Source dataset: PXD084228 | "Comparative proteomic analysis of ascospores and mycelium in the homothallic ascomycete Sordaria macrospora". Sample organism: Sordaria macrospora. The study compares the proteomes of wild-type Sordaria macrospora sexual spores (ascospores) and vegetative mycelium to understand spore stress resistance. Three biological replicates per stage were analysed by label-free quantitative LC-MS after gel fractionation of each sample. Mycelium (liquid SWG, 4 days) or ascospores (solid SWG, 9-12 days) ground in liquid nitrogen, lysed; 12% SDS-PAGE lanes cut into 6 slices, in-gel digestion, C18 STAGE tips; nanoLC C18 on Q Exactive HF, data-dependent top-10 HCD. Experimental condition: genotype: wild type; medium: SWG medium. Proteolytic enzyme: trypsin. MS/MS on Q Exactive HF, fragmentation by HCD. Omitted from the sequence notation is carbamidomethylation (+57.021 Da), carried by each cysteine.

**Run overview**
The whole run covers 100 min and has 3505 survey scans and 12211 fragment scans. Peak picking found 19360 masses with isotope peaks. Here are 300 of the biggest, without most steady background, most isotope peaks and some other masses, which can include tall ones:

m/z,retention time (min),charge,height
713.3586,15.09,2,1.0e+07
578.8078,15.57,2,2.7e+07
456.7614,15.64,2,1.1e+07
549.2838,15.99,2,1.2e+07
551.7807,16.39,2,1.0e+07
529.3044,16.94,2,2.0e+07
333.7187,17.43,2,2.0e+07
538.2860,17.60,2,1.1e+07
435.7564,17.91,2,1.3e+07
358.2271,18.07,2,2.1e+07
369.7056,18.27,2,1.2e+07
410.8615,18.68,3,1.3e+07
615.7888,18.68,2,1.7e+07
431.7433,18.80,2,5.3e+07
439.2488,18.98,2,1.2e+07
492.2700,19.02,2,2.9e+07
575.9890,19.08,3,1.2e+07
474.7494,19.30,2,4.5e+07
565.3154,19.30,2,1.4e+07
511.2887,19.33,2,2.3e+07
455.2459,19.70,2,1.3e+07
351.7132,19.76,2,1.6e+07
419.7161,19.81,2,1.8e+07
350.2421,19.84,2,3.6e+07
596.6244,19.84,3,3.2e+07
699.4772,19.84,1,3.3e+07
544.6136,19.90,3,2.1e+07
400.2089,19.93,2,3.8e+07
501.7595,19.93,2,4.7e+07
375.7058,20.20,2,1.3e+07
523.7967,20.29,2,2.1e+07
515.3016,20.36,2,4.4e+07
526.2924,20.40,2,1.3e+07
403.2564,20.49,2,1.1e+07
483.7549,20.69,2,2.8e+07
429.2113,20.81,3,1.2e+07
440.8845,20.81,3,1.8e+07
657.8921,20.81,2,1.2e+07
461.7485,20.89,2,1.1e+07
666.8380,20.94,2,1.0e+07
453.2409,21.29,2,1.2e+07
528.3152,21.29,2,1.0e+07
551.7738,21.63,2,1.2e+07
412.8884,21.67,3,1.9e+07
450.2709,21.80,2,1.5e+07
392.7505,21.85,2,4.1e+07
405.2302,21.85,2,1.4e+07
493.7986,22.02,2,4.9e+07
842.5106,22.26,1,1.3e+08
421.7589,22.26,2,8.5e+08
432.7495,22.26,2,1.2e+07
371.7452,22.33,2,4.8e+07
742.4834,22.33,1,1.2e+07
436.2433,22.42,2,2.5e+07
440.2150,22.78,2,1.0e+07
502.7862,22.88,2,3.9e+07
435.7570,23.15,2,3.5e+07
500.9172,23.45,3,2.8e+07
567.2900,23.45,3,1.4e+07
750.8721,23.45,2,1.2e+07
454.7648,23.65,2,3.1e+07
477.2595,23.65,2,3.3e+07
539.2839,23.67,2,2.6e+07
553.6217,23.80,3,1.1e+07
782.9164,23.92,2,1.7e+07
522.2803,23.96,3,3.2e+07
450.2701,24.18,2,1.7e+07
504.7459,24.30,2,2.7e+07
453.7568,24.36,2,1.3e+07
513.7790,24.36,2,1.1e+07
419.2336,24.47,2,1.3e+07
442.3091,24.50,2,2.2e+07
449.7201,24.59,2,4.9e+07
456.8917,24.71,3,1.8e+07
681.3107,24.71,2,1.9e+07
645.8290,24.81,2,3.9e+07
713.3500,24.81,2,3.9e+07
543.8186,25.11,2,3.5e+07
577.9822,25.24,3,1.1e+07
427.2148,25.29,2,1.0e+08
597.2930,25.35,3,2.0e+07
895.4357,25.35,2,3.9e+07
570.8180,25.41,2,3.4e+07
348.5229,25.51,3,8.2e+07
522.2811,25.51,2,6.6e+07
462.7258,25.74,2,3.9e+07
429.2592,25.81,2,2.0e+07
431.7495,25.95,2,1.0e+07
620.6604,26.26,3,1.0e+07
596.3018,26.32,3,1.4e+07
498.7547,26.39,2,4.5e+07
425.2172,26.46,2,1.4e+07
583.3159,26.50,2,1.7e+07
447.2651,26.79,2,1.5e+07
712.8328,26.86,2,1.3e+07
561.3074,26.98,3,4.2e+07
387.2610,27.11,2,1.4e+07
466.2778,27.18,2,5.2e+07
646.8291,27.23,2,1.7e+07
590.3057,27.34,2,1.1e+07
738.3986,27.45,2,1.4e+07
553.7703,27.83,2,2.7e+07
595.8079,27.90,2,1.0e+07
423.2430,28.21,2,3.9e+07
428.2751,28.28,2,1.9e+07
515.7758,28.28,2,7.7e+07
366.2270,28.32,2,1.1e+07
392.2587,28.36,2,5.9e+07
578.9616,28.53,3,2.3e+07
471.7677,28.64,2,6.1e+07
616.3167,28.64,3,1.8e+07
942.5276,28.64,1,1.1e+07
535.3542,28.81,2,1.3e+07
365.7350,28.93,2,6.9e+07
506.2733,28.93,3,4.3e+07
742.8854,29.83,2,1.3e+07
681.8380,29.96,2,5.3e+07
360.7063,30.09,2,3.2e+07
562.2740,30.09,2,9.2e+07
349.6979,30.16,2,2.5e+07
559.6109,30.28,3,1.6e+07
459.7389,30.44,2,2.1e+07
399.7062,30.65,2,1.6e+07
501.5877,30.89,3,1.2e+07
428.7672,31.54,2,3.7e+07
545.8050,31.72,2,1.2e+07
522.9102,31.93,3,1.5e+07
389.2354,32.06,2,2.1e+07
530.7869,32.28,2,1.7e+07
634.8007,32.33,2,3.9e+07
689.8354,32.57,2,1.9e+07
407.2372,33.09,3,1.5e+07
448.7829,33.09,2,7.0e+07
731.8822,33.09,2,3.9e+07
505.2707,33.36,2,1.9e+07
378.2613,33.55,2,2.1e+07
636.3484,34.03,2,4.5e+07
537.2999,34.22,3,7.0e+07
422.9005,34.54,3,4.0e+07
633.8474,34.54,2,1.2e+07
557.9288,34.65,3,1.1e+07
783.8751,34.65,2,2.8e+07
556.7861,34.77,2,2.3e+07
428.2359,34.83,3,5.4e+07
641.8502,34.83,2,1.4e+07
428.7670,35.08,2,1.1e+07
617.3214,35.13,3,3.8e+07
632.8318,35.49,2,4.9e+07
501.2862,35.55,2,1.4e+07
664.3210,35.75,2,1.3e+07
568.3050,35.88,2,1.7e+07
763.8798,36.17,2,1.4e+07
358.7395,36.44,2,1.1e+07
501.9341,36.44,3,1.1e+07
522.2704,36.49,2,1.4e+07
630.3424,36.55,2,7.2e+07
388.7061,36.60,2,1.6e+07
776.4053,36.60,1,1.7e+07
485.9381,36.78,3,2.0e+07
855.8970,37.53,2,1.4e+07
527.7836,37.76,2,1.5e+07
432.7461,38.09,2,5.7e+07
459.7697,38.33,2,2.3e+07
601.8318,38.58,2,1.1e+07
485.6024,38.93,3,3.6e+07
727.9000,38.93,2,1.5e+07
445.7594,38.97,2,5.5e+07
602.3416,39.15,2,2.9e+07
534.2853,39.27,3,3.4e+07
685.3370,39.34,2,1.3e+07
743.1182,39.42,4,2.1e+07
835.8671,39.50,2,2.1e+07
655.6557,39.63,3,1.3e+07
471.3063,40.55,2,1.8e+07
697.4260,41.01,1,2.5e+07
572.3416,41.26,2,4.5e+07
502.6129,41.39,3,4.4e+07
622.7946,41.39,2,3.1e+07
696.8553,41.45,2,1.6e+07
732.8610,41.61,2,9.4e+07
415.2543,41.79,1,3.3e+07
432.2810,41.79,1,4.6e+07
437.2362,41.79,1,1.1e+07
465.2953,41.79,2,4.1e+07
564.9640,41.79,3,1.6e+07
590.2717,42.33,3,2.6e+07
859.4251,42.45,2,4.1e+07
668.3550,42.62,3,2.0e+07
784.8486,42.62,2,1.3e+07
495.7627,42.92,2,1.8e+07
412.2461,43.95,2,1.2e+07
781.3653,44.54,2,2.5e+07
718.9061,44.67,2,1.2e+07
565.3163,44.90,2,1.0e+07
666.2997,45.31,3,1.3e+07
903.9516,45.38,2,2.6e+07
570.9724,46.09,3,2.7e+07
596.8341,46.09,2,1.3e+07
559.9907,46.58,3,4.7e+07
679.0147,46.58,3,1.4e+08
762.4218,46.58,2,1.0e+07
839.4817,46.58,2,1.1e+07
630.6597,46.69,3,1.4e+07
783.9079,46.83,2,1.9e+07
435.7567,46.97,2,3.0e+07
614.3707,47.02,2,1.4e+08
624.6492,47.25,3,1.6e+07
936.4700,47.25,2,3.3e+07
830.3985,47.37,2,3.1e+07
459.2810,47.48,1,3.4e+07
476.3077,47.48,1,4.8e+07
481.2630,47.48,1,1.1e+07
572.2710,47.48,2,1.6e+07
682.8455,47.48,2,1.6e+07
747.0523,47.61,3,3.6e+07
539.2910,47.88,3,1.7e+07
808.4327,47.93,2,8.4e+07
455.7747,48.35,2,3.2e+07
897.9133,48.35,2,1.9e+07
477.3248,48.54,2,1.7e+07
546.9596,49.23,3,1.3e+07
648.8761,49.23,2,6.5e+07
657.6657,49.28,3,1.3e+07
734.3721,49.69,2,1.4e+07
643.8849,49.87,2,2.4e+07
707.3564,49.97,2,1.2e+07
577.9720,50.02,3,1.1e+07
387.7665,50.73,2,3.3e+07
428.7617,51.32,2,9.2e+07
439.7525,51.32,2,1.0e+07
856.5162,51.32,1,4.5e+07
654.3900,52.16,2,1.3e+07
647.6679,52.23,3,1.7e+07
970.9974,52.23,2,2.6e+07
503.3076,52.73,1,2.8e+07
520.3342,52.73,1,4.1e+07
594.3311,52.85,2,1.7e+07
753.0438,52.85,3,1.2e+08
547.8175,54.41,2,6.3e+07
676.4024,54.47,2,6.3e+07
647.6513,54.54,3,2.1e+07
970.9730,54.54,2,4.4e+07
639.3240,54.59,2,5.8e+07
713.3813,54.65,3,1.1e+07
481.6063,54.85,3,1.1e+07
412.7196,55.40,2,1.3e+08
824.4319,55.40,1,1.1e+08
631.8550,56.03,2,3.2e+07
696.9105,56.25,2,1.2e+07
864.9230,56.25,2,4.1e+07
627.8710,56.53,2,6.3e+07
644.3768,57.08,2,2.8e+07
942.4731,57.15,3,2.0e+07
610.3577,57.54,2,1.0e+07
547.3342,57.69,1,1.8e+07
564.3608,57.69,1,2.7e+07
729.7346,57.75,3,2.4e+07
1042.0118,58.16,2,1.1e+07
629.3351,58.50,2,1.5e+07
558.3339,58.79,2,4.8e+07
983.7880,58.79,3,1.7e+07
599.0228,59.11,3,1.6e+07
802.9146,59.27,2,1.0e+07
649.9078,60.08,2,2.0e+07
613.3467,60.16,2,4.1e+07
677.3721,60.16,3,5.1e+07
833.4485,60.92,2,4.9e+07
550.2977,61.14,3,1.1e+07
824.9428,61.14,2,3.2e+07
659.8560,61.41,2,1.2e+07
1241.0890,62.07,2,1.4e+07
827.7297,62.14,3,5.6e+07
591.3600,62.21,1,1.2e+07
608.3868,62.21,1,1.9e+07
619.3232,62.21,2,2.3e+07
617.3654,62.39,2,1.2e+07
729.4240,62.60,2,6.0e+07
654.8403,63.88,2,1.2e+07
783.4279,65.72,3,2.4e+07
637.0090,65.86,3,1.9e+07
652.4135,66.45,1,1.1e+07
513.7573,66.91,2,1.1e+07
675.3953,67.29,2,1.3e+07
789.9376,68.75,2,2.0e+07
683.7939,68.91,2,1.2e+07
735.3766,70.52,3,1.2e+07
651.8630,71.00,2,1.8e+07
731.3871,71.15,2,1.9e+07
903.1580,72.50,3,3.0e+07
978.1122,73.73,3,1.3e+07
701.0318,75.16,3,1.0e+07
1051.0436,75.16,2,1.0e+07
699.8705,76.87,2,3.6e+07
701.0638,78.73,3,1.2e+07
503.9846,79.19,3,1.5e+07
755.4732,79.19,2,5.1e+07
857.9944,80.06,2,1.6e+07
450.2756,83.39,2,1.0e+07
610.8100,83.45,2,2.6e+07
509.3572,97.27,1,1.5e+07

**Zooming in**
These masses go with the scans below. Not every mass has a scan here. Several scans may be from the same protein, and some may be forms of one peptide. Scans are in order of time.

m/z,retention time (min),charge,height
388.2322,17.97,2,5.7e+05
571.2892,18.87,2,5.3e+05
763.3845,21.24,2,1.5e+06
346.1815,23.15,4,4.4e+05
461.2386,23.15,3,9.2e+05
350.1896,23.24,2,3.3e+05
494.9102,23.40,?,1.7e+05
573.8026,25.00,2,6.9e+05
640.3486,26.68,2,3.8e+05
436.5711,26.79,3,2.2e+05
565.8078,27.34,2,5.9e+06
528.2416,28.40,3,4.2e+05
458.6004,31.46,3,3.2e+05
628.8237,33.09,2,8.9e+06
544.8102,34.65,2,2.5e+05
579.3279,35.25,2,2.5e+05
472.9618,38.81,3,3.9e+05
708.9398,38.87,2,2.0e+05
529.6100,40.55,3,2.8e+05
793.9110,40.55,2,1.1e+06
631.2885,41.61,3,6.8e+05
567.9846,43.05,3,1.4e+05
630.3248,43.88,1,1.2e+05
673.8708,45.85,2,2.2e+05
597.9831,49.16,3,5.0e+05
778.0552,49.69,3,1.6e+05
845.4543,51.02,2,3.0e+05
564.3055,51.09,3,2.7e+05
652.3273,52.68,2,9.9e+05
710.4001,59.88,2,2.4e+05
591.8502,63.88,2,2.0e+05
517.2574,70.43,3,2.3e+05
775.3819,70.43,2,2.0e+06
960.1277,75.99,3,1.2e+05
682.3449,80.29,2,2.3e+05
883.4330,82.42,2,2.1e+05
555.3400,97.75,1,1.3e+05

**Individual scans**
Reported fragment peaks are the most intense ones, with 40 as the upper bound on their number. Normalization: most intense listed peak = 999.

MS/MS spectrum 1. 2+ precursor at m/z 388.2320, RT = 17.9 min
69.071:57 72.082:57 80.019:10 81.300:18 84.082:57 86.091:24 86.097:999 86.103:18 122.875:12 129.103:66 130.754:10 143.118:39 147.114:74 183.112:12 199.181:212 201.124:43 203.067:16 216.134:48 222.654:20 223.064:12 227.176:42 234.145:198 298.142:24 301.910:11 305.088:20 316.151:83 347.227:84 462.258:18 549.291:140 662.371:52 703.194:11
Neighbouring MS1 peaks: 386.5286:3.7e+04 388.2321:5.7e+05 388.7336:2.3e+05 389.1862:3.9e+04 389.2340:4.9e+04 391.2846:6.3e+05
Peak assignments: y1+ 147.114 | y2+ 234.145 | y3+ 347.227 | y4+ 462.258 | y5+ 549.291 | y6+ 662.371 | b2+ 227.176 | y1-H2O+ 129.103 | y2-H2O+ 216.134 | a2+ 199.181 | int. LS-H2O 183.112 | int. LS 201.124 | int. SD 203.067 | int. LSD-H2O 298.142 | int. LSD 316.151 | immonium K-NH3 84.082 | immonium L/I 86.097
Proposed peptides:
1. ILSDISK (very high, 99%)
Protein: Fumarylacetoacetase-like C-terminal domain-containing protein (SMACR_02997, A0A8S8ZZJ4)

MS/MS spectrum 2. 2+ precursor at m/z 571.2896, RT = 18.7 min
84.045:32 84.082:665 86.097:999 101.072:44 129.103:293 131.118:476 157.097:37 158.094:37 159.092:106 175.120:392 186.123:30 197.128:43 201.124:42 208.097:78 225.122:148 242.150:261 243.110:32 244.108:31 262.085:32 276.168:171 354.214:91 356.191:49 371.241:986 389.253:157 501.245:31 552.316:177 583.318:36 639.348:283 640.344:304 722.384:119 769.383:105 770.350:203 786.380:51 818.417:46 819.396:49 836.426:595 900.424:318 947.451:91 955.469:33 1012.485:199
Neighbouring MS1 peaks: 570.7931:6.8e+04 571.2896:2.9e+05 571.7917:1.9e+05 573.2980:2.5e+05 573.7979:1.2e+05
Peak assignments: y1+ 175.120 | y2+ 276.168 | y3+ 389.253 | y4+ 552.316 | y5+ 639.348 | y6+ 786.380 | y7+ 900.424 | b2+ 242.150 | b3+ 356.191 | y1-NH3+ 158.094 | y3-H2O+ 371.241 | y6-CH4SO+ 722.384 | y7-CH4SO+ 836.426 | b2-NH3+ 225.122 | int. QN 243.110 | int. NM[Oxidation] 262.085 | immonium Q-NH3 84.045 | immonium L/I 86.097 | immonium Q 101.072
Proposed peptides:
1. LQNM[Oxidation]SYLTR (very high, 99%)
Protein: Lccl domain-containing protein (SMACR_05177, A0A8S8ZSJ7)

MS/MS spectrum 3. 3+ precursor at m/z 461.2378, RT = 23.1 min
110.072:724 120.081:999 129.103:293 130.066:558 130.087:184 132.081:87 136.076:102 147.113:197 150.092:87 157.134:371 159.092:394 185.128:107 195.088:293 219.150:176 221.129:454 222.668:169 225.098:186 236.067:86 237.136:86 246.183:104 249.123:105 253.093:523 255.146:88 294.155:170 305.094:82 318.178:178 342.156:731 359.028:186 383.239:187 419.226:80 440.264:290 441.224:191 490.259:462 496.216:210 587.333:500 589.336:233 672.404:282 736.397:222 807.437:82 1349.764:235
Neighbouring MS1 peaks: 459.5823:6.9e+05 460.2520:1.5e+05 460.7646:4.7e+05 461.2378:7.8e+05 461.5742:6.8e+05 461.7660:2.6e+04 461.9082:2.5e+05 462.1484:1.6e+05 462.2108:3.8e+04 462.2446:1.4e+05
Peak assignments: y1+ 147.113 | y2+ 246.183 | y3+ 383.239 | y4+ 440.264 | y5+ 587.333 | b2+ 253.093 | b4+ 496.216 | y1-H2O+ 129.103 | y1-NH3+ 130.087 | a2+ 225.098 | int. GH 195.088 | int. HV 237.136 | int. GHV 294.155 | int. FGH 342.156 | int. FGHV 441.224 | immonium H 110.072 | immonium F 120.081 | immonium W 159.092
Proposed peptides:
1. DHKDWLFGHVK (very high, 99%)
Protein: Lccl domain-containing protein (SMACR_05177, A0A8S8ZSJ7)
Looks chimeric with: LAFVATGGGK, 2+, precursor 460.76. Ions: b2+ 185.128 | y4+ 318.178 | y5+ 419.226 | y7+ 589.336 | y8+ 736.397 | y9+ 807.437

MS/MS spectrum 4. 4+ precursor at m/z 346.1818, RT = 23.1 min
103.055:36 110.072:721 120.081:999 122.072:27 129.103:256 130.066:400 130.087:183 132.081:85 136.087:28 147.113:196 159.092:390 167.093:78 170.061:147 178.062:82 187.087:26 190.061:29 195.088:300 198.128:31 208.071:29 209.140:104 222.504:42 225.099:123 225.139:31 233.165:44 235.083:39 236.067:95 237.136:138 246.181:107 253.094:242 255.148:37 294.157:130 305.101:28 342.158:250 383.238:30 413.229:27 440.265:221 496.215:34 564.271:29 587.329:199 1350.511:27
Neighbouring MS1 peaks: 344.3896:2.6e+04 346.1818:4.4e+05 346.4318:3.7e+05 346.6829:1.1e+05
The same neutral mass as scan 3, at another charge and at about the same time. Recurring here: scan 3's b2+, b4+, y1+, y2+, y3+, y4+ and y5+.
Peak assignments: y1+ 147.113 | y2+ 246.181 | y3+ 383.238 | y4+ 440.265 | y5+ 587.329 | b2+ 253.094 | b4+ 496.215 | y1-H2O+ 129.103 | y1-NH3+ 130.087 | b2-H2O+ 235.083 | a2+ 225.099 | int. GH-CO 167.093 | int. GH 195.088 | int. HV-CO 209.140 | int. HV 237.136 | int. GHV 294.157 | int. FGH 342.158 | immonium H 110.072 | immonium F 120.081 | immonium W 159.092
Proposed peptides:
1. DHKDWLFGHVK (very high, 99%)
Protein: Lccl domain-containing protein (SMACR_05177, A0A8S8ZSJ7)

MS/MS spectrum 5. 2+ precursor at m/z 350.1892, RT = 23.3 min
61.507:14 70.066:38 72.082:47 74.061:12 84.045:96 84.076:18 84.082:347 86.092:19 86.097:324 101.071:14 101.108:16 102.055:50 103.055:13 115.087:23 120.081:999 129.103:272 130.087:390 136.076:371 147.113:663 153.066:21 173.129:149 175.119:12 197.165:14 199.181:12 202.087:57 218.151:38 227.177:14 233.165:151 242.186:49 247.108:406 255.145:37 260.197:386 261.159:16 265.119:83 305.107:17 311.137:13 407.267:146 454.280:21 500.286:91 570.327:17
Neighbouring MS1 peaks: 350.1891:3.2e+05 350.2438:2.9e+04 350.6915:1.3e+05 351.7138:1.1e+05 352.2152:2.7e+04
Peak assignments: none
Proposed peptides: no confident match

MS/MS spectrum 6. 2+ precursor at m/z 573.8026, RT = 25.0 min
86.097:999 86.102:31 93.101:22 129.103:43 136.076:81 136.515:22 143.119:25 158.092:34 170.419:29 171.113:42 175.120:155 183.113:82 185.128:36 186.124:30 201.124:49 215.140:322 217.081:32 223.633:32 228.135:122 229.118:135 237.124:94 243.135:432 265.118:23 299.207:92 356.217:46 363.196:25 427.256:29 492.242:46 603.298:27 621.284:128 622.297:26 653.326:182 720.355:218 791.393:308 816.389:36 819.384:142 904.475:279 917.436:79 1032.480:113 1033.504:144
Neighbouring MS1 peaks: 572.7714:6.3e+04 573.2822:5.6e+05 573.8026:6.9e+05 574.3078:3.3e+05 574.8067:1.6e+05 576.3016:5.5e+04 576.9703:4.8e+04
Peak assignments: y1+ 175.120 | y3+ 363.196 | y4+ 492.242 | y5+ 621.284 | y6+ 720.355 | y7+ 791.393 | y8+ 904.475 | y9+ 1033.504 | b2+ 243.135 | b3+ 356.217 | b4+ 427.256 | y1-NH3+ 158.092 | a2+ 215.140 | int. AV-CO 143.119 | int. AV 171.113 | int. IA 185.128 | int. VE-CO 201.124 | int. ES 217.081 | int. VE 229.118 | immonium L/I 86.097
Proposed peptides:
1. IEIAVEESTR (very high, 99%)
Protein: Fumarylacetoacetase-like C-terminal domain-containing protein (SMACR_02997, A0A8S8ZZJ4)

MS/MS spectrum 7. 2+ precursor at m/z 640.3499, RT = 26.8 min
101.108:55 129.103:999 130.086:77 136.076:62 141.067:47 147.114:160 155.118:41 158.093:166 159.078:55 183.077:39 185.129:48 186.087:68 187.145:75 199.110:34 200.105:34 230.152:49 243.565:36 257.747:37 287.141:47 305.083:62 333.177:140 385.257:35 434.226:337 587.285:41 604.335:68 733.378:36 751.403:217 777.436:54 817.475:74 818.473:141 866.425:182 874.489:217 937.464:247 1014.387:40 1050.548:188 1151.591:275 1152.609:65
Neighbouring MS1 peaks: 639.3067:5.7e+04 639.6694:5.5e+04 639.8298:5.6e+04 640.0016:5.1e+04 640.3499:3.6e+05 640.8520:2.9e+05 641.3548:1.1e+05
Peak assignments: y1+ 147.114 | y3+ 333.177 | y4+ 434.226 | y6+ 604.335 | y7+ 751.403 | y8+ 866.425 | y9+ 937.464 | y10+ 1050.548 | y11+ 1151.591 | b2+ 230.152 | b7+ 733.378 | y1-H2O+ 129.103 | y1-NH3+ 130.086 | a1+ 101.108 | int. TG-H2O 141.067 | int. TG 159.078 | int. LA 185.129
Proposed peptides:
1. KTLADFGITGEK (very high, 99%)
Protein: Probable electron transfer flavoprotein subunit beta (SMACR_04787, A0A8S9A5B2)

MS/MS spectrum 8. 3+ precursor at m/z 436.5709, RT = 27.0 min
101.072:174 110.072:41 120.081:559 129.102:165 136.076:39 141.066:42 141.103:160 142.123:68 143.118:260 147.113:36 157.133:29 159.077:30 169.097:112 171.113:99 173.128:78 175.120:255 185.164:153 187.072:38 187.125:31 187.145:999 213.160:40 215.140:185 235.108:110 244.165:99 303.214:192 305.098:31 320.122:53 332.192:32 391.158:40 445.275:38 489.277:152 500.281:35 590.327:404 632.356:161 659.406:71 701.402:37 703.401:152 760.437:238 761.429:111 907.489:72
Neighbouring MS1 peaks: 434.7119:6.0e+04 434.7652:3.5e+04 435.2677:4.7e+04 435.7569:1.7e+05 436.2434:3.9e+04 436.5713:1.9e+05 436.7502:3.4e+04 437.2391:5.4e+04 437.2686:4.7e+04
Peak assignments: y1+ 175.120 | y2+ 303.214 | y4+ 489.277 | y5+ 590.327 | y6+ 703.401 | y7+ 760.437 | y8+ 907.489 | b2+ 215.140 | a2+ 187.145 | int. TG-H2O 141.066 | int. GI-CO 143.118 | int. TG 159.077 | int. GI 171.113 | int. AD 187.072 | int. DFG 320.122 | immonium F 120.081
Proposed peptides:
1. TLADFGITGEKR (very high, 99%)
Protein: Probable electron transfer flavoprotein subunit beta (SMACR_04787, A0A8S9A5B2)

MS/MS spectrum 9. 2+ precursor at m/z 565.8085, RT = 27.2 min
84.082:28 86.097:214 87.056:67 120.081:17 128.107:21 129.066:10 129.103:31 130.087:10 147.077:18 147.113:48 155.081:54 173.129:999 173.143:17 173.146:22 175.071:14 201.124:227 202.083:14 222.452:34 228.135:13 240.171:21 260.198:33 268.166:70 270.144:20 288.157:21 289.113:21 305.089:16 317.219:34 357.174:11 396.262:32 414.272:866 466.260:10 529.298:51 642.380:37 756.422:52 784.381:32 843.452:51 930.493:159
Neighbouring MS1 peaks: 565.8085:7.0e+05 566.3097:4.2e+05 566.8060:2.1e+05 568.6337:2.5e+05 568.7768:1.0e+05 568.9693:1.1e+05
Peak assignments: y1+ 147.113 | y2+ 260.198 | y3+ 317.219 | y4+ 414.272 | y5+ 529.298 | y6+ 642.380 | y7+ 756.422 | y8+ 843.452 | y9+ 930.493 | b2+ 201.124 | b3+ 288.157 | y1-H2O+ 129.103 | y1-NH3+ 130.087 | y4-H2O+ 396.262 | b3-H2O+ 270.144 | b4-H2O+ 357.174 | a2+ 173.129 | int. SS-CO 147.077 | int. PG 155.081 | int. SS 175.071 | int. SN 202.083 | int. NL 228.135 | int. PGL 268.166 | int. SSN 289.113 | immonium K-NH3 84.082 | immonium L/I 86.097 | immonium N 87.056
Proposed peptides:
1. SLSSNLDPGLK (very high, 99%)
Protein: Lccl domain-containing protein (SMACR_05177, A0A8S8ZSJ7)

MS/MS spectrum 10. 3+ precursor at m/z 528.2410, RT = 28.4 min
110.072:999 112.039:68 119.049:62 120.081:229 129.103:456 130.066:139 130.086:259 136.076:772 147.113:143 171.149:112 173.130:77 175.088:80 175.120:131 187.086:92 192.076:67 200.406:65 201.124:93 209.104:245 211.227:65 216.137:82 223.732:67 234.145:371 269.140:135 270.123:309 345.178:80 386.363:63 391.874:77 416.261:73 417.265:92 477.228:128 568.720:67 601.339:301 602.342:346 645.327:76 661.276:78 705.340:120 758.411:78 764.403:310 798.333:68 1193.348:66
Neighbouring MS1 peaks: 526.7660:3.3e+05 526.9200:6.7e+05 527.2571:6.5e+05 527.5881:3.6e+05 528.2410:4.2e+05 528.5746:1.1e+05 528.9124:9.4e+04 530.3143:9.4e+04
Peak assignments: none
Proposed peptides: none found

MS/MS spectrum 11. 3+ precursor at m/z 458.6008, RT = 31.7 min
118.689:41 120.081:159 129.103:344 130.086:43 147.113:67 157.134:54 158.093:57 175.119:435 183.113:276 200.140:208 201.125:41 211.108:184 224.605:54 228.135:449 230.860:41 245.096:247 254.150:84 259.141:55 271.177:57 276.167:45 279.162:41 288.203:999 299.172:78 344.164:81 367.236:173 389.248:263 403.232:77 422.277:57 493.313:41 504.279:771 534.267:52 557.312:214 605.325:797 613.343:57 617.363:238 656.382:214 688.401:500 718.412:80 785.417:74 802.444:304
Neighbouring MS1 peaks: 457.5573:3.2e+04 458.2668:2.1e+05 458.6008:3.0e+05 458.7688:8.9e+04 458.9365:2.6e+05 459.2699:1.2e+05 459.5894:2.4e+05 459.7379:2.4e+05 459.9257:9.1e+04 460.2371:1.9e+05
Peak assignments: y1+ 175.119 | y2+ 288.203 | y3+ 403.232 | y4+ 504.279 | y5+ 605.325 | y6+ 718.412 | b2+ 200.140 | b5+ 557.312 | b5++ 279.162 | b6+ 656.382 | y1-NH3+ 158.093 | y2-NH3+ 271.177 | b2-NH3+ 183.113 | b5-CH4SO+ 493.313 | int. PM[Oxidation] 245.096 | int. PM[Oxidation]V 344.164
Proposed peptides:
1. AKLPM[Oxidation]VITTDLR (very high, 99%)
Protein: Probable electron transfer flavoprotein subunit beta (SMACR_04787, A0A8S9A5B2)

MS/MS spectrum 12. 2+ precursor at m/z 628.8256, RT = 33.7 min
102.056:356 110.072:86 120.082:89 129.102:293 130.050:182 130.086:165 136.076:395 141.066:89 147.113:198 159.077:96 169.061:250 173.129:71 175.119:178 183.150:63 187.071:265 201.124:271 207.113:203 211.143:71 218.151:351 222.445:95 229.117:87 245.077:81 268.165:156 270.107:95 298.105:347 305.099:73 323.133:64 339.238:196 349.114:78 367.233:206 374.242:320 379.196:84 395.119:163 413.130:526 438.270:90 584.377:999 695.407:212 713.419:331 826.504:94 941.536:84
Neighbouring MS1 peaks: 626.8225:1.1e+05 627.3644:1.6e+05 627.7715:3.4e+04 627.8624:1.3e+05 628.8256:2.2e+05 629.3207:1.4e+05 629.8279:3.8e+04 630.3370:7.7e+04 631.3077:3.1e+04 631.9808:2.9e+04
Peak assignments: y1+ 147.113 | y2+ 218.151 | y4+ 374.242 | y6+ 584.377 | y7+ 713.419 | y8+ 826.504 | y9+ 941.536 | b2+ 187.071 | y1-H2O+ 129.102 | y1-NH3+ 130.086 | y2-NH3+ 201.124 | y7-H2O+ 695.407 | b2-H2O+ 169.061 | b3-H2O+ 298.105 | b4-H2O+ 413.130 | a1+ 102.056 | a2+ 159.077 | int. PL-CO 183.150 | int. PL 211.143 | int. DL 229.117 | int. ED 245.077 | int. PLG 268.165 | int. PLGV 367.233 | int. PLGVA 438.270
Proposed peptides:
1. EGEDLEPLGVAK (very high, 99%)
Protein: Probable electron transfer flavoprotein subunit beta (SMACR_04787, A0A8S9A5B2)

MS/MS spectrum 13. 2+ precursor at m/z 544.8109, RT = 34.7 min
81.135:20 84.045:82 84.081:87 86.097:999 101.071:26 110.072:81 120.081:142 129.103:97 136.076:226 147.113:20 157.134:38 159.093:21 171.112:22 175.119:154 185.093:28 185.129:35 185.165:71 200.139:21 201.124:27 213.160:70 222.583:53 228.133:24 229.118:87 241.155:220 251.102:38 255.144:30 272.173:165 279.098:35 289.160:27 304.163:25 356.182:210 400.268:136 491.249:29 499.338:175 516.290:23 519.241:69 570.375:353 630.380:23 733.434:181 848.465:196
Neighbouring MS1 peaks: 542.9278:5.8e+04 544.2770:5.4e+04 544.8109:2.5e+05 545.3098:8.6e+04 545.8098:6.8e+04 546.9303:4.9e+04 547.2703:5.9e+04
Peak assignments: y1+ 175.119 | y2+ 272.173 | y3+ 400.268 | y4+ 499.338 | y5+ 570.375 | y6+ 733.434 | y7+ 848.465 | b2+ 241.155 | b3+ 356.182 | y2-NH3+ 255.144 | a2+ 213.160 | int. AV 171.112 | int. ID-CO 201.124 | int. ID 229.118 | int. DY-CO 251.102 | int. DY 279.098 | immonium K-NH3 84.081 | immonium L/I 86.097 | immonium Y 136.076
Proposed peptides:
1. [Formyl]-VIDYAVKPR (high, 90%)
Protein: Probable electron transfer flavoprotein subunit beta (SMACR_04787, A0A8S9A5B2)

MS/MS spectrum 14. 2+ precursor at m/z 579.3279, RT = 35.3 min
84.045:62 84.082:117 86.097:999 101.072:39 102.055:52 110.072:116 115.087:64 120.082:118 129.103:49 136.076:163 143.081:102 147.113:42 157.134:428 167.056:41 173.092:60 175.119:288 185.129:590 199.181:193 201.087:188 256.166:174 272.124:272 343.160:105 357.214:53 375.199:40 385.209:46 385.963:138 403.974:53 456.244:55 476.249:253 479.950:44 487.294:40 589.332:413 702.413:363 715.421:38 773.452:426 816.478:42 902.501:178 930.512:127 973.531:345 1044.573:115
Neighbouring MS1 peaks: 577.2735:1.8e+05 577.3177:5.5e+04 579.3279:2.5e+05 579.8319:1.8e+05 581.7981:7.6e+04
Peak assignments: y1+ 175.119 | y3+ 375.199 | y4+ 476.249 | y5+ 589.332 | y6+ 702.413 | y7+ 773.452 | y8+ 902.501 | y9+ 973.531 | y10+ 1044.573 | b2+ 185.129 | b3+ 256.166 | b4+ 385.209 | b5+ 456.244 | a2+ 157.134 | a4+ 357.214 | int. AA-CO 115.087 | int. AA 143.081 | int. TA 173.092 | int. AE 201.087 | int. AAE 272.124 | int. AAEA 343.160 | immonium E-H2O 84.045 | immonium L/I 86.097 | immonium E 102.055
Proposed peptides:
1. LAAEALITAER (high, 90%)
Protein: BCAS2 protein (SMACR_03234, A0A8S8ZWN6)

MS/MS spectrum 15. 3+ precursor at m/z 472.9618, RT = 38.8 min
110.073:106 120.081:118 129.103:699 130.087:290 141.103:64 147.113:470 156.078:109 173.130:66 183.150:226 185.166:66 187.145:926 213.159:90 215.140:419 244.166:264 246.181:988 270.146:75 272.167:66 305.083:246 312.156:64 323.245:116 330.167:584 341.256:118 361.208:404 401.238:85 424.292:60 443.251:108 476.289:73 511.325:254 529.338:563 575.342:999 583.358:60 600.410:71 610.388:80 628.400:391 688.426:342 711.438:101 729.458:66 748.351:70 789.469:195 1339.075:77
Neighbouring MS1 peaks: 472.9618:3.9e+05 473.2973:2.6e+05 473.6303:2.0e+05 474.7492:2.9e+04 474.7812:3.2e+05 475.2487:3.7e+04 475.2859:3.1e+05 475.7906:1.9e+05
Peak assignments: y1+ 147.113 | y2+ 246.181 | y3+ 361.208 | y5+ 575.342 | y6+ 688.426 | y7+ 789.469 | b3+ 341.256 | b5+ 529.338 | b6+ 628.400 | b7+ 729.458 | y1-H2O+ 129.103 | y1-NH3+ 130.087 | b3-H2O+ 323.245 | b4-H2O+ 424.292 | b5-H2O+ 511.325 | b6-H2O+ 610.388 | b7-H2O+ 711.438 | a6+ 600.410 | int. LV-CO 185.166 | int. TL-CO 187.145 | int. LV 213.159 | int. TL 215.140 | int. TLD-H2O 312.156 | int. TLD 330.167 | int. LVTS 401.238 | int. LTLD 443.251
Proposed peptides:
1. KLVTSVTLTLDVK (very high, 99%)
Protein: Lccl domain-containing protein (SMACR_05177, A0A8S8ZSJ7)

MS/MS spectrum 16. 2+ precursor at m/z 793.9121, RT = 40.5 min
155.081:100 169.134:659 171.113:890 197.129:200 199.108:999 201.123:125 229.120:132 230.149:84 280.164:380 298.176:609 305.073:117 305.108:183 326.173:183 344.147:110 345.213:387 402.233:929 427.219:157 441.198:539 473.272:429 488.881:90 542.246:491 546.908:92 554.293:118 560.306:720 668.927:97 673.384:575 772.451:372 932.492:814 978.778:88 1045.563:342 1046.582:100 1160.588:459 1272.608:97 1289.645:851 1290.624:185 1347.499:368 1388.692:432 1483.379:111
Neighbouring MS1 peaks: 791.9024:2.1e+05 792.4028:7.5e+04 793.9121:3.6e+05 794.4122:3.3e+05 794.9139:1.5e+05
Peak assignments: y3+ 345.213 | y4+ 402.233 | y5+ 473.272 | y6+ 560.306 | y7+ 673.384 | y8+ 772.451 | y9+ 932.492 | y10+ 1045.563 | y11+ 1160.588 | y12+ 1289.645 | y13+ 1388.692 | b2+ 199.108 | b3+ 298.176 | b4+ 427.219 | b5+ 542.246 | y2-H2O+ 230.149 | y12-NH3+ 1272.608 | b3-H2O+ 280.164 | a2+ 171.113 | int. GP 155.081 | int. PV-CO 169.134 | int. PV 197.129 | int. IS 201.123 | int. VE 229.120 | int. PVE 326.173 | int. VED 344.147 | int. PVED 441.198
Proposed peptides:
1. TPVEDICVISAGPTK (very high, 99%)
Protein: Probable electron transfer flavoprotein subunit beta (SMACR_04787, A0A8S9A5B2)

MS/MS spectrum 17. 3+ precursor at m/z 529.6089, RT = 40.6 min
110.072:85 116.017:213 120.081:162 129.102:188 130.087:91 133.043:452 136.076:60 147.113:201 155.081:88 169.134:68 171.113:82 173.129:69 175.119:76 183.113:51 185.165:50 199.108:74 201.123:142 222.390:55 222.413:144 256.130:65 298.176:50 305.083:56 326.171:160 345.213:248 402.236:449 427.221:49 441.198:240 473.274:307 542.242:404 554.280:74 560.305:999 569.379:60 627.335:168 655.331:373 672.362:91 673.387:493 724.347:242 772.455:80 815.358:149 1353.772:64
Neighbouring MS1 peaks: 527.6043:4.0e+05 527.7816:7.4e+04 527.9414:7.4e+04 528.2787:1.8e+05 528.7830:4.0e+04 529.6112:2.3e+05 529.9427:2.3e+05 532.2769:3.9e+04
Same neutral mass as scan 16, at another charge and at about the same time. The peaks in common include scan 16's b4+, b5+, y3+, y4+, y5+, y6+, y7+ and y8+.
Peak assignments: y1+ 147.113 | y3+ 345.213 | y4+ 402.236 | y5+ 473.274 | y6+ 560.305 | y7+ 673.387 | y8+ 772.455 | b2+ 199.108 | b3+ 298.176 | b4+ 427.221 | b5+ 542.242 | b6+ 655.331 | b7+ 815.358 | y1-H2O+ 129.102 | y1-NH3+ 130.087 | a2+ 171.113 | a6+ 627.335 | int. GP 155.081 | int. IS-CO 173.129 | int. IS-H2O 183.113 | int. IS 201.123 | int. GPT 256.130 | int. PVE 326.171 | int. PVED 441.198 | int. PVEDI 554.280 | immonium C(cam) 133.043
Proposed peptides:
1. TPVEDICVISAGPTK (very high, 99%)
Protein: Probable electron transfer flavoprotein subunit beta (SMACR_04787, A0A8S9A5B2)

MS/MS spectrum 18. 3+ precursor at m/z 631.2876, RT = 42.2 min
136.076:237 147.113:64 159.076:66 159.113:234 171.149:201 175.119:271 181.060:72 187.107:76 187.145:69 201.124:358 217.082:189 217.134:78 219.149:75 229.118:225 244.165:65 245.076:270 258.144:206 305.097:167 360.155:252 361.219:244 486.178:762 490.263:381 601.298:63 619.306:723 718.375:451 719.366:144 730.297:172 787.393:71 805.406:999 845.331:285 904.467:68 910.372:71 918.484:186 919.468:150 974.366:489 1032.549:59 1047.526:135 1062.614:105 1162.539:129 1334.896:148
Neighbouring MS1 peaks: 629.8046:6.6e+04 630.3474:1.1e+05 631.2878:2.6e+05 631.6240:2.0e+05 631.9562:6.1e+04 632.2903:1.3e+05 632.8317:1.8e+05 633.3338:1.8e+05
Peak assignments: y1+ 175.119 | y3+ 361.219 | y4+ 490.263 | y5+ 619.306 | y6+ 718.375 | y7+ 805.406 | y8+ 918.484 | y9+ 1047.526 | b4+ 486.178 | b6+ 730.297 | b7+ 845.331 | b8+ 974.366 | y5-H2O+ 601.298 | y7-H2O+ 787.393 | b8-CH4SO+ 910.372 | int. SV-CO 159.113 | int. SV 187.107 | int. LS 201.124 | int. ES 217.082 | int. VE 229.118 | int. DE 245.076 | int. PFD 360.155
Proposed peptides:
1. HSM[Oxidation]NPFDELSVEESVR (very high, 99%)
Protein: Probable electron transfer flavoprotein subunit beta (SMACR_04787, A0A8S9A5B2)

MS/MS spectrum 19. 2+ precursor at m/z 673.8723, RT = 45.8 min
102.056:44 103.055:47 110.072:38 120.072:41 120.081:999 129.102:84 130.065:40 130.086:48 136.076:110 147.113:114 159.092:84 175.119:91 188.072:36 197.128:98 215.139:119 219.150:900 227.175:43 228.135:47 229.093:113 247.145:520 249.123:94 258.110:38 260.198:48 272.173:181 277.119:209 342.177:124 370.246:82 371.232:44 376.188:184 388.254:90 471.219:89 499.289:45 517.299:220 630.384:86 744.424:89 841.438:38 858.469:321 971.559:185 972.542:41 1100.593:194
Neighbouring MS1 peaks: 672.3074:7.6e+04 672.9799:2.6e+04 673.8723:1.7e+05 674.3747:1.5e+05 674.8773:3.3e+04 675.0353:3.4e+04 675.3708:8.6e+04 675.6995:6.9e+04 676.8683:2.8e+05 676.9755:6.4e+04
Peak assignments: y1+ 147.113 | y2+ 260.198 | y3+ 388.254 | y4+ 517.299 | y5+ 630.384 | y6+ 744.424 | y7+ 858.469 | y8+ 971.559 | y9+ 1100.593 | b2+ 247.145 | b3+ 376.188 | y1-H2O+ 129.102 | y1-NH3+ 130.086 | y3-H2O+ 370.246 | y3-NH3+ 371.232 | y4-H2O+ 499.289 | y7-NH3+ 841.438 | a2+ 219.150 | int. IN 228.135 | int. NN 229.093 | int. FE-CO 249.123 | int. EQ 258.110 | int. FE 277.119 | int. INN 342.177 | int. EINN 471.219 | immonium E 102.056 | immonium F 120.081
Proposed peptides:
1. VFEINNIEQIK (very high, 99%)
Protein: Methylthioribulose-1-phosphate dehydratase (MDE1, A0A8S8ZZ09)

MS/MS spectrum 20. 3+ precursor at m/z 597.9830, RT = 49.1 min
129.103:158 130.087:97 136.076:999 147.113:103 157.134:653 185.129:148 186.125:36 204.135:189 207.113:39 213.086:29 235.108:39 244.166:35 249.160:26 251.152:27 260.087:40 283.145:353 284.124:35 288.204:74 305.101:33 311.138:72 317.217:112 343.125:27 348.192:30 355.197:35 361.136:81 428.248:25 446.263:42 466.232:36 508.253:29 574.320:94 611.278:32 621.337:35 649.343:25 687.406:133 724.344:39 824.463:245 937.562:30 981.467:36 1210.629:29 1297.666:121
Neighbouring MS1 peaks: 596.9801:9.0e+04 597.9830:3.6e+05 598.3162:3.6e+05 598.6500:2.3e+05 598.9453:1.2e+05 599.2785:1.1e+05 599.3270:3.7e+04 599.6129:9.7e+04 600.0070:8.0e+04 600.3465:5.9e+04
Peak assignments: none
Proposed peptides: not identified

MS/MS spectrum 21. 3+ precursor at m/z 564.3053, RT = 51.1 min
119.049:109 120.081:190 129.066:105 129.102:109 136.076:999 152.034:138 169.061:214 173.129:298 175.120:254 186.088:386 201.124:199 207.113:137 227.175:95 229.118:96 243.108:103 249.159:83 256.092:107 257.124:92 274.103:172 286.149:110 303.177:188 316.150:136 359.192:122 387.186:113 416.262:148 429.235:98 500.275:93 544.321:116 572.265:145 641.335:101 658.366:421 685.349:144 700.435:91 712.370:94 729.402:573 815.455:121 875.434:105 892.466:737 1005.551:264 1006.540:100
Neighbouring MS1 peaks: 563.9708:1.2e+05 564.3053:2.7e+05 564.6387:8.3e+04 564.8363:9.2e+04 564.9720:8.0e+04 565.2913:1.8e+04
Peak assignments: y1+ 175.120 | y2+ 303.177 | y3+ 416.262 | y4+ 544.321 | y5+ 658.366 | y6+ 729.402 | y7+ 892.466 | y8+ 1005.551 | b2+ 186.088 | b3+ 257.124 | b6+ 572.265 | b7+ 685.349 | y2-NH3+ 286.149 | y5-NH3+ 641.335 | y6-NH3+ 712.370 | y7-NH3+ 875.434 | b2-NH3+ 169.061 | int. DI-CO 201.124 | int. IL 227.175 | int. DI 229.118 | int. NQ 243.108 | int. ASD-H2O 256.092 | int. ASD 274.103 | int. SDI 316.150 | int. ASDI 387.186 | int. SDIL 429.235 | immonium Y 136.076
Proposed peptides:
1. GQASDILIYANQIQR as its M+1 isotope (very high, 99%)
Protein: ATP-dependent Clp protease proteolytic subunit (SMACR_02747, A0A8S9A013)

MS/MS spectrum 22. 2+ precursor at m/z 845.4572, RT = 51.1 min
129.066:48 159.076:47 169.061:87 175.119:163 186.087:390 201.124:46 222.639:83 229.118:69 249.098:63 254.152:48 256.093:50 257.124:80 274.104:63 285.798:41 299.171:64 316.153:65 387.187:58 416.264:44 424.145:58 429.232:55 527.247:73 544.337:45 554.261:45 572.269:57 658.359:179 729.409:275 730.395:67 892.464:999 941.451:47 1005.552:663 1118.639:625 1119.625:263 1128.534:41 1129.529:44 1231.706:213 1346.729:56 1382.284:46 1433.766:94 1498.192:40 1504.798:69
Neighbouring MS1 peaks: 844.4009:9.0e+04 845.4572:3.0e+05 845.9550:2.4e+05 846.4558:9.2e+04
Peak assignments: y1+ 175.119 | y3+ 416.264 | y5+ 658.359 | y6+ 729.409 | y7+ 892.464 | y8+ 1005.552 | y9+ 1118.639 | y10+ 1231.706 | y11+ 1346.729 | y12+ 1433.766 | y13+ 1504.798 | b2+ 186.087 | b3+ 257.124 | b6+ 572.269 | b2-NH3+ 169.061 | b6-H2O+ 554.261 | int. AS 159.076 | int. DI-CO 201.124 | int. DI 229.118 | int. ASD-H2O 256.093 | int. ASD 274.104 | int. ASDI 387.187 | int. SDIL 429.232
Proposed peptides:
1. GQASDILIYANQIQR (high, 90%)
Protein: ATP-dependent Clp protease proteolytic subunit (SMACR_02747, A0A8S9A013)

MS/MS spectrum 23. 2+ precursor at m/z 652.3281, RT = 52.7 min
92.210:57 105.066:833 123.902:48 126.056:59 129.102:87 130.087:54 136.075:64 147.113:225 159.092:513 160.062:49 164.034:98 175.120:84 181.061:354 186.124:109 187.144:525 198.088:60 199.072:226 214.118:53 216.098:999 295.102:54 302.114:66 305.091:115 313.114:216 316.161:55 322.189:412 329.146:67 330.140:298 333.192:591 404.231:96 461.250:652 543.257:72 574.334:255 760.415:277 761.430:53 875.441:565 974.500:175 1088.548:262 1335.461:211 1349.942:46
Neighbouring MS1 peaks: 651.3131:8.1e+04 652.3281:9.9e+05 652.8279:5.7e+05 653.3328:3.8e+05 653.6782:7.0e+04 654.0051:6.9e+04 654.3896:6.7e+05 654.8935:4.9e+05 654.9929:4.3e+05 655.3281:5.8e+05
Peak assignments: y1+ 147.113 | y2+ 333.192 | y3+ 404.231 | y4+ 461.250 | y5+ 574.334 | y6+ 760.415 | y7+ 875.441 | y8+ 974.500 | y9+ 1088.548 | b2+ 216.098 | b3+ 330.140 | y1-H2O+ 129.102 | y1-NH3+ 130.087 | b2-H2O+ 198.088 | b2-NH3+ 199.072 | b3-NH3+ 313.114 | int. NV-CO 186.124 | int. NV 214.118 | int. DW 302.114 | int. NVD 329.146 | immonium W 159.092
Proposed peptides:
1. SQNVDWLGAWK (very high, 99%)
Protein: Defective in cullin neddylation protein (SMACR_02077, A0A8S8ZXG9)

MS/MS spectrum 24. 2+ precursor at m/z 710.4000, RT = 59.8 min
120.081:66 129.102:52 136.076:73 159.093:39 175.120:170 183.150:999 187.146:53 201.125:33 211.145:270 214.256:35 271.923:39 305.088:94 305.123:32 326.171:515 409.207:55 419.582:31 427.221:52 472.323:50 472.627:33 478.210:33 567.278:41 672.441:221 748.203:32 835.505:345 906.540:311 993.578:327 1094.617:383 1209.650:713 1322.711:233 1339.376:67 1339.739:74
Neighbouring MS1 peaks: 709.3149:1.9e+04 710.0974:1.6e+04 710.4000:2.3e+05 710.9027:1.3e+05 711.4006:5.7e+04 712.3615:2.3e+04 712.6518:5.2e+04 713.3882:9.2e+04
Peak assignments: y1+ 175.120 | y4+ 472.323 | y6+ 672.441 | y7+ 835.505 | y8+ 906.540 | y9+ 993.578 | y10+ 1094.617 | y11+ 1209.650 | b2+ 211.145 | b3+ 326.171 | b4+ 427.221 | b4-H2O+ 409.207 | b6-H2O+ 567.278 | a2+ 183.150 | int. SL 201.125 | immonium Y 136.076
Proposed peptides:
1. PLDTSAYSLALLR (very high, 99%)
Protein: Exoribonuclease phosphorolytic domain-containing protein (SMACR_01493, A0A8S8ZF32)

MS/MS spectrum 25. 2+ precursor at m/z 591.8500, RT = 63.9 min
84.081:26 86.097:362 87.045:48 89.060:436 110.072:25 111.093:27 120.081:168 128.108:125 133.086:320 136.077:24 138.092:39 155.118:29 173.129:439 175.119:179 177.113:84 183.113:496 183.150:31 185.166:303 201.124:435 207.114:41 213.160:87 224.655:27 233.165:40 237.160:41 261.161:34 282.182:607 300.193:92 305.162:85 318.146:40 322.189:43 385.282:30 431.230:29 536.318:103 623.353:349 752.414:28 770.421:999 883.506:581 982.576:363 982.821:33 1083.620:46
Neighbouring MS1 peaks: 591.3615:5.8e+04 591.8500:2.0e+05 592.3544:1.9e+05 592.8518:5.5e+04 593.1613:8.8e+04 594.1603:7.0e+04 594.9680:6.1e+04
Peak assignments: y1+ 175.119 | y2+ 322.189 | y4+ 536.318 | y5+ 623.353 | y6+ 770.421 | y7+ 883.506 | y8+ 982.576 | y9+ 1083.620 | b2+ 201.124 | b3+ 300.193 | y2-NH3+ 305.162 | y6-H2O+ 752.414 | b2-H2O+ 183.113 | b3-H2O+ 282.182 | a2+ 173.129 | int. VI-CO 185.166 | int. VI 213.160 | int. IF-CO 233.165 | int. IF 261.161 | immonium L/I 86.097 | immonium F 120.081
Proposed peptides:
1. VTVIFSTIFR (very high, 99%)
Protein: Arp2/3 complex 34 kDa subunit (SMACR_00432, A0A8S8ZUI1)

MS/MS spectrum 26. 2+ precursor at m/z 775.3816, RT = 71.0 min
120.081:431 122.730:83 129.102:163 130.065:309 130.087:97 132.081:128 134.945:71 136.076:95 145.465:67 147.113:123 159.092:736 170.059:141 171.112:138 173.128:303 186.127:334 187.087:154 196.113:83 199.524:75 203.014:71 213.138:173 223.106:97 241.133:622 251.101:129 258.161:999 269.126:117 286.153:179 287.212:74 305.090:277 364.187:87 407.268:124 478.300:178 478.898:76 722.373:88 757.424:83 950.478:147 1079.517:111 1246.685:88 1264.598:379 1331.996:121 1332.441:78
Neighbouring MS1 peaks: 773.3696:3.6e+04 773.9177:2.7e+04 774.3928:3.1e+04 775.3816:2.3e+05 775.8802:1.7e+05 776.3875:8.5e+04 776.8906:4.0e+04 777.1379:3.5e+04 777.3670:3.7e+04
Peak assignments: y1+ 147.113 | y3+ 407.268 | y4+ 478.300 | y6+ 722.373 | y8+ 950.478 | y9+ 1079.517 | y11+ 1264.598 | b2+ 286.153 | y1-H2O+ 129.102 | y1-NH3+ 130.087 | a2+ 258.161 | immonium F 120.081 | immonium W 159.092
Proposed peptides:
1. WVNAEDIEDAFLK (very high, 99%)
Protein: Lccl domain-containing protein (SMACR_05177, A0A8S8ZSJ7)

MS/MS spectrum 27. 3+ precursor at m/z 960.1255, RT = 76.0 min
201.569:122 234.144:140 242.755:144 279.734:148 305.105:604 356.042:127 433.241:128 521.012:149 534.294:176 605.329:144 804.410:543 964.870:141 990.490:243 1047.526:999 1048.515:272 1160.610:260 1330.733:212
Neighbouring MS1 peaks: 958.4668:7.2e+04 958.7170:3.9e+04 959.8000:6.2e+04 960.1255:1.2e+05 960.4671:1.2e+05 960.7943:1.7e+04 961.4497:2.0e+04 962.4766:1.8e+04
Peak assignments: y2+ 234.144 | y4+ 433.241 | y5+ 534.294 | y6+ 605.329 | y8+ 804.410 | y9+ 990.490 | y10+ 1047.526 | y11+ 1160.610 | y13+ 1330.733
Proposed peptides:
1. Q[Deamidated]SIDDDAGQTGQM[Oxidation]LAGLLGWAQATQASK (very low, 25%)
2. QSIDDDAGQTGQM[Oxidation]LAGLLGWAQATQASK as its M+1 isotope (very low, 25%)
3. QSIDDDAGQ[Deamidated]TGQM[Oxidation]LAGLLGWAQATQASK (very low, 20%)
4. QSIDDDAGQTGQ[Deamidated]M[Oxidation]LAGLLGWAQATQASK (very low, 20%)
Deamidation and a 13C precursor both add about 1 Da.
Protein: Probable electron transfer flavoprotein subunit beta (SMACR_04787, A0A8S9A5B2)

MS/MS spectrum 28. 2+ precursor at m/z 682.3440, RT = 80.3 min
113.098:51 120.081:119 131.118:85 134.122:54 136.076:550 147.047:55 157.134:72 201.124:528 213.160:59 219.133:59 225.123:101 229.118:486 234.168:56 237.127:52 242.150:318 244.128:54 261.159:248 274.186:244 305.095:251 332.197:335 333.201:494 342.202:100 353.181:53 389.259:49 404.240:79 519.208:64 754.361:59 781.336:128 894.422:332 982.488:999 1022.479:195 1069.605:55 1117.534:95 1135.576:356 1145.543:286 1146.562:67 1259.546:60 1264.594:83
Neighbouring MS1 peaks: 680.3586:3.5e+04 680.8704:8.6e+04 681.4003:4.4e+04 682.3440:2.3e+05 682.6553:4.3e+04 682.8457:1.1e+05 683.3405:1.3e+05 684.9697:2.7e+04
Peak assignments: y2+ 219.133 | y4+ 519.208 | y6+ 781.336 | y7+ 894.422 | y8+ 1022.479 | y9+ 1135.576 | y10+ 1264.594 | b2+ 229.118 | b3+ 342.202 | b8+ 982.488 | b9+ 1145.543 | a2+ 201.124 | int. LV 213.160 | int. LQ 242.150 | immonium Y 136.076
Proposed peptides:
1. VELQLVYDYLS and a sodium ion in place of a proton (+21.982 Da), position not fixed by the fragments (high, 90%)
Protein: Lccl domain-containing protein (SMACR_05177, A0A8S8ZSJ7)

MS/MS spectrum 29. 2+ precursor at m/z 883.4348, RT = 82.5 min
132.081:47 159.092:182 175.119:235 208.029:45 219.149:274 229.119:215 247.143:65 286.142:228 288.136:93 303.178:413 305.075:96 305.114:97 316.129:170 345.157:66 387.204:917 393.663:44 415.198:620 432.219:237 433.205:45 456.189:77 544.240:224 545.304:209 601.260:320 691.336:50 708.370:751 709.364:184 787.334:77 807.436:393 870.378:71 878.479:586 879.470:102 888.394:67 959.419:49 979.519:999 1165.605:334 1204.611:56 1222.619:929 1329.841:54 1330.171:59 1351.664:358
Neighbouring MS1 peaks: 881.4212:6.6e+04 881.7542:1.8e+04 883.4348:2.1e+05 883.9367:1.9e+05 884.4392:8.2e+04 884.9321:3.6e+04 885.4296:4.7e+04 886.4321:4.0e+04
Peak assignments: y1+ 175.119 | y2+ 303.178 | y3+ 432.219 | y4+ 545.304 | y5+ 708.370 | y6+ 807.436 | y7+ 878.479 | y8+ 979.519 | y9+ 1165.605 | y10+ 1222.619 | y11+ 1351.664 | b3+ 316.129 | b4+ 415.198 | b5+ 544.240 | b6+ 601.260 | b7+ 787.334 | b8+ 888.394 | b9+ 959.419 | y5-NH3+ 691.336 | y10-H2O+ 1204.611 | b8-H2O+ 870.378 | a3+ 288.136 | a4+ 387.204 | int. FV-CO 219.149 | int. VE 229.119 | int. FV 247.143 | int. VEG 286.142 | int. GWT 345.157 | int. GFVE 433.205 | immonium W 159.092
Proposed peptides:
1. [Gln->pyro-Glu]-QGFVEGWTAVYLEQR (very high, 99%)
Protein: Defective in cullin neddylation protein (SMACR_02077, A0A8S8ZXG9)

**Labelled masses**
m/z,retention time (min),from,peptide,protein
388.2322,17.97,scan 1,ILSDISK,Fumarylacetoacetase-like C-terminal domain-containing protein (A0A8S8ZZJ4)
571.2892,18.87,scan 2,LQNM[Oxidation]SYLTR,Lccl domain-containing protein (A0A8S8ZSJ7)
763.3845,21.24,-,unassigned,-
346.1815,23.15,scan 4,DHKDWLFGHVK,Lccl domain-containing protein (A0A8S8ZSJ7)
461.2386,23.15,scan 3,DHKDWLFGHVK,Lccl domain-containing protein (A0A8S8ZSJ7)
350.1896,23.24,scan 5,unassigned,-
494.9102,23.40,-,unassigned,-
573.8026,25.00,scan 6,IEIAVEESTR,Fumarylacetoacetase-like C-terminal domain-containing protein (A0A8S8ZZJ4)
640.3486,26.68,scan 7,KTLADFGITGEK,Probable electron transfer flavoprotein subunit beta (A0A8S9A5B2)
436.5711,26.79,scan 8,TLADFGITGEKR,Probable electron transfer flavoprotein subunit beta (A0A8S9A5B2)
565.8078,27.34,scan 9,SLSSNLDPGLK,Lccl domain-containing protein (A0A8S8ZSJ7)
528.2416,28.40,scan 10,unassigned,-
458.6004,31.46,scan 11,AKLPM[Oxidation]VITTDLR,Probable electron transfer flavoprotein subunit beta (A0A8S9A5B2)
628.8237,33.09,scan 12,EGEDLEPLGVAK,Probable electron transfer flavoprotein subunit beta (A0A8S9A5B2)
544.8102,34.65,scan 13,[Formyl]-VIDYAVKPR,Probable electron transfer flavoprotein subunit beta (A0A8S9A5B2)
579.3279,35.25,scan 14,LAAEALITAER,BCAS2 protein (A0A8S8ZWN6)
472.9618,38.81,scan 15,KLVTSVTLTLDVK,Lccl domain-containing protein (A0A8S8ZSJ7)
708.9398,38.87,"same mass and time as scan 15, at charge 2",KLVTSVTLTLDVK,Lccl domain-containing protein (A0A8S8ZSJ7)
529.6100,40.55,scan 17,TPVEDICVISAGPTK,Probable electron transfer flavoprotein subunit beta (A0A8S9A5B2)
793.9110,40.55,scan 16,TPVEDICVISAGPTK,Probable electron transfer flavoprotein subunit beta (A0A8S9A5B2)
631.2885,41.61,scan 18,HSM[Oxidation]NPFDELSVEESVR,Probable electron transfer flavoprotein subunit beta (A0A8S9A5B2)
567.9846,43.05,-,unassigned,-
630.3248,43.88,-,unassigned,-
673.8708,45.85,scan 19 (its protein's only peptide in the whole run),VFEINNIEQIK,MDE1 (rests on one peptide)
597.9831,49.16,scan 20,unassigned,-
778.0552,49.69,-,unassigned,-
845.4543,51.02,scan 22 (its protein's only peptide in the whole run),GQASDILIYANQIQR,ATP-dependent Clp protease proteolytic subunit (A0A8S9A013) (rests on one peptide)
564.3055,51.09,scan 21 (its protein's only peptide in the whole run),GQASDILIYANQIQR as its M+1 isotope,ATP-dependent Clp protease proteolytic subunit (A0A8S9A013) (rests on one peptide)
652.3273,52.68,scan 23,SQNVDWLGAWK,Defective in cullin neddylation protein (A0A8S8ZXG9)
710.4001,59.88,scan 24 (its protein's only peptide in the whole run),PLDTSAYSLALLR,Exoribonuclease phosphorolytic domain-containing protein (A0A8S8ZF32) (rests on one peptide)
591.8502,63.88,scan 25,VTVIFSTIFR,Arp2/3 complex 34 kDa subunit (A0A8S8ZUI1)
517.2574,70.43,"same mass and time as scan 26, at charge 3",WVNAEDIEDAFLK,Lccl domain-containing protein (A0A8S8ZSJ7)
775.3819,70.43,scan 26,WVNAEDIEDAFLK,Lccl domain-containing protein (A0A8S8ZSJ7)
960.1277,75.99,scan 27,Q[Deamidated]SIDDDAGQTGQM[Oxidation]LAGLLGWAQATQASK (uncertain),Probable electron transfer flavoprotein subunit beta (A0A8S9A5B2)
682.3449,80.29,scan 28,VELQLVYDYLS with a sodium ion in place of a proton (+21.982 Da) (unlocalised),Lccl domain-containing protein (A0A8S8ZSJ7)
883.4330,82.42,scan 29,[Gln->pyro-Glu]-QGFVEGWTAVYLEQR,Defective in cullin neddylation protein (A0A8S8ZXG9)
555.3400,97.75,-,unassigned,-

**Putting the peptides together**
- Scans 1 and 6: 2 peptides of Fumarylacetoacetase-like C-terminal domain-containing protein (SMACR_02997, A0A8S8ZZJ4). These scans cover residues 176-182 and 225-234 of its 241 residues.
- Scans 2, 3, 4, 9, 15, 26 and 28: 6 peptides of Lccl domain-containing protein (SMACR_05177, A0A8S8ZSJ7). These scans cover residues 21-53, 98-108, 113-125 and 185-195 of its 195 residues.
- Scans 7, 8, 11, 12, 13, 16, 17, 18 and 27: 8 peptides of Probable electron transfer flavoprotein subunit beta (SMACR_04787, A0A8S9A5B2). These scans cover residues 78-86, 101-116, 123-137, 160-171, 190-217, 241-252 and 275-287 of its 321 residues.
- Scans 23 and 29: 2 peptides of Defective in cullin neddylation protein (SMACR_02077, A0A8S8ZXG9). These scans cover residues 217-231 and 308-318 of its 395 residues.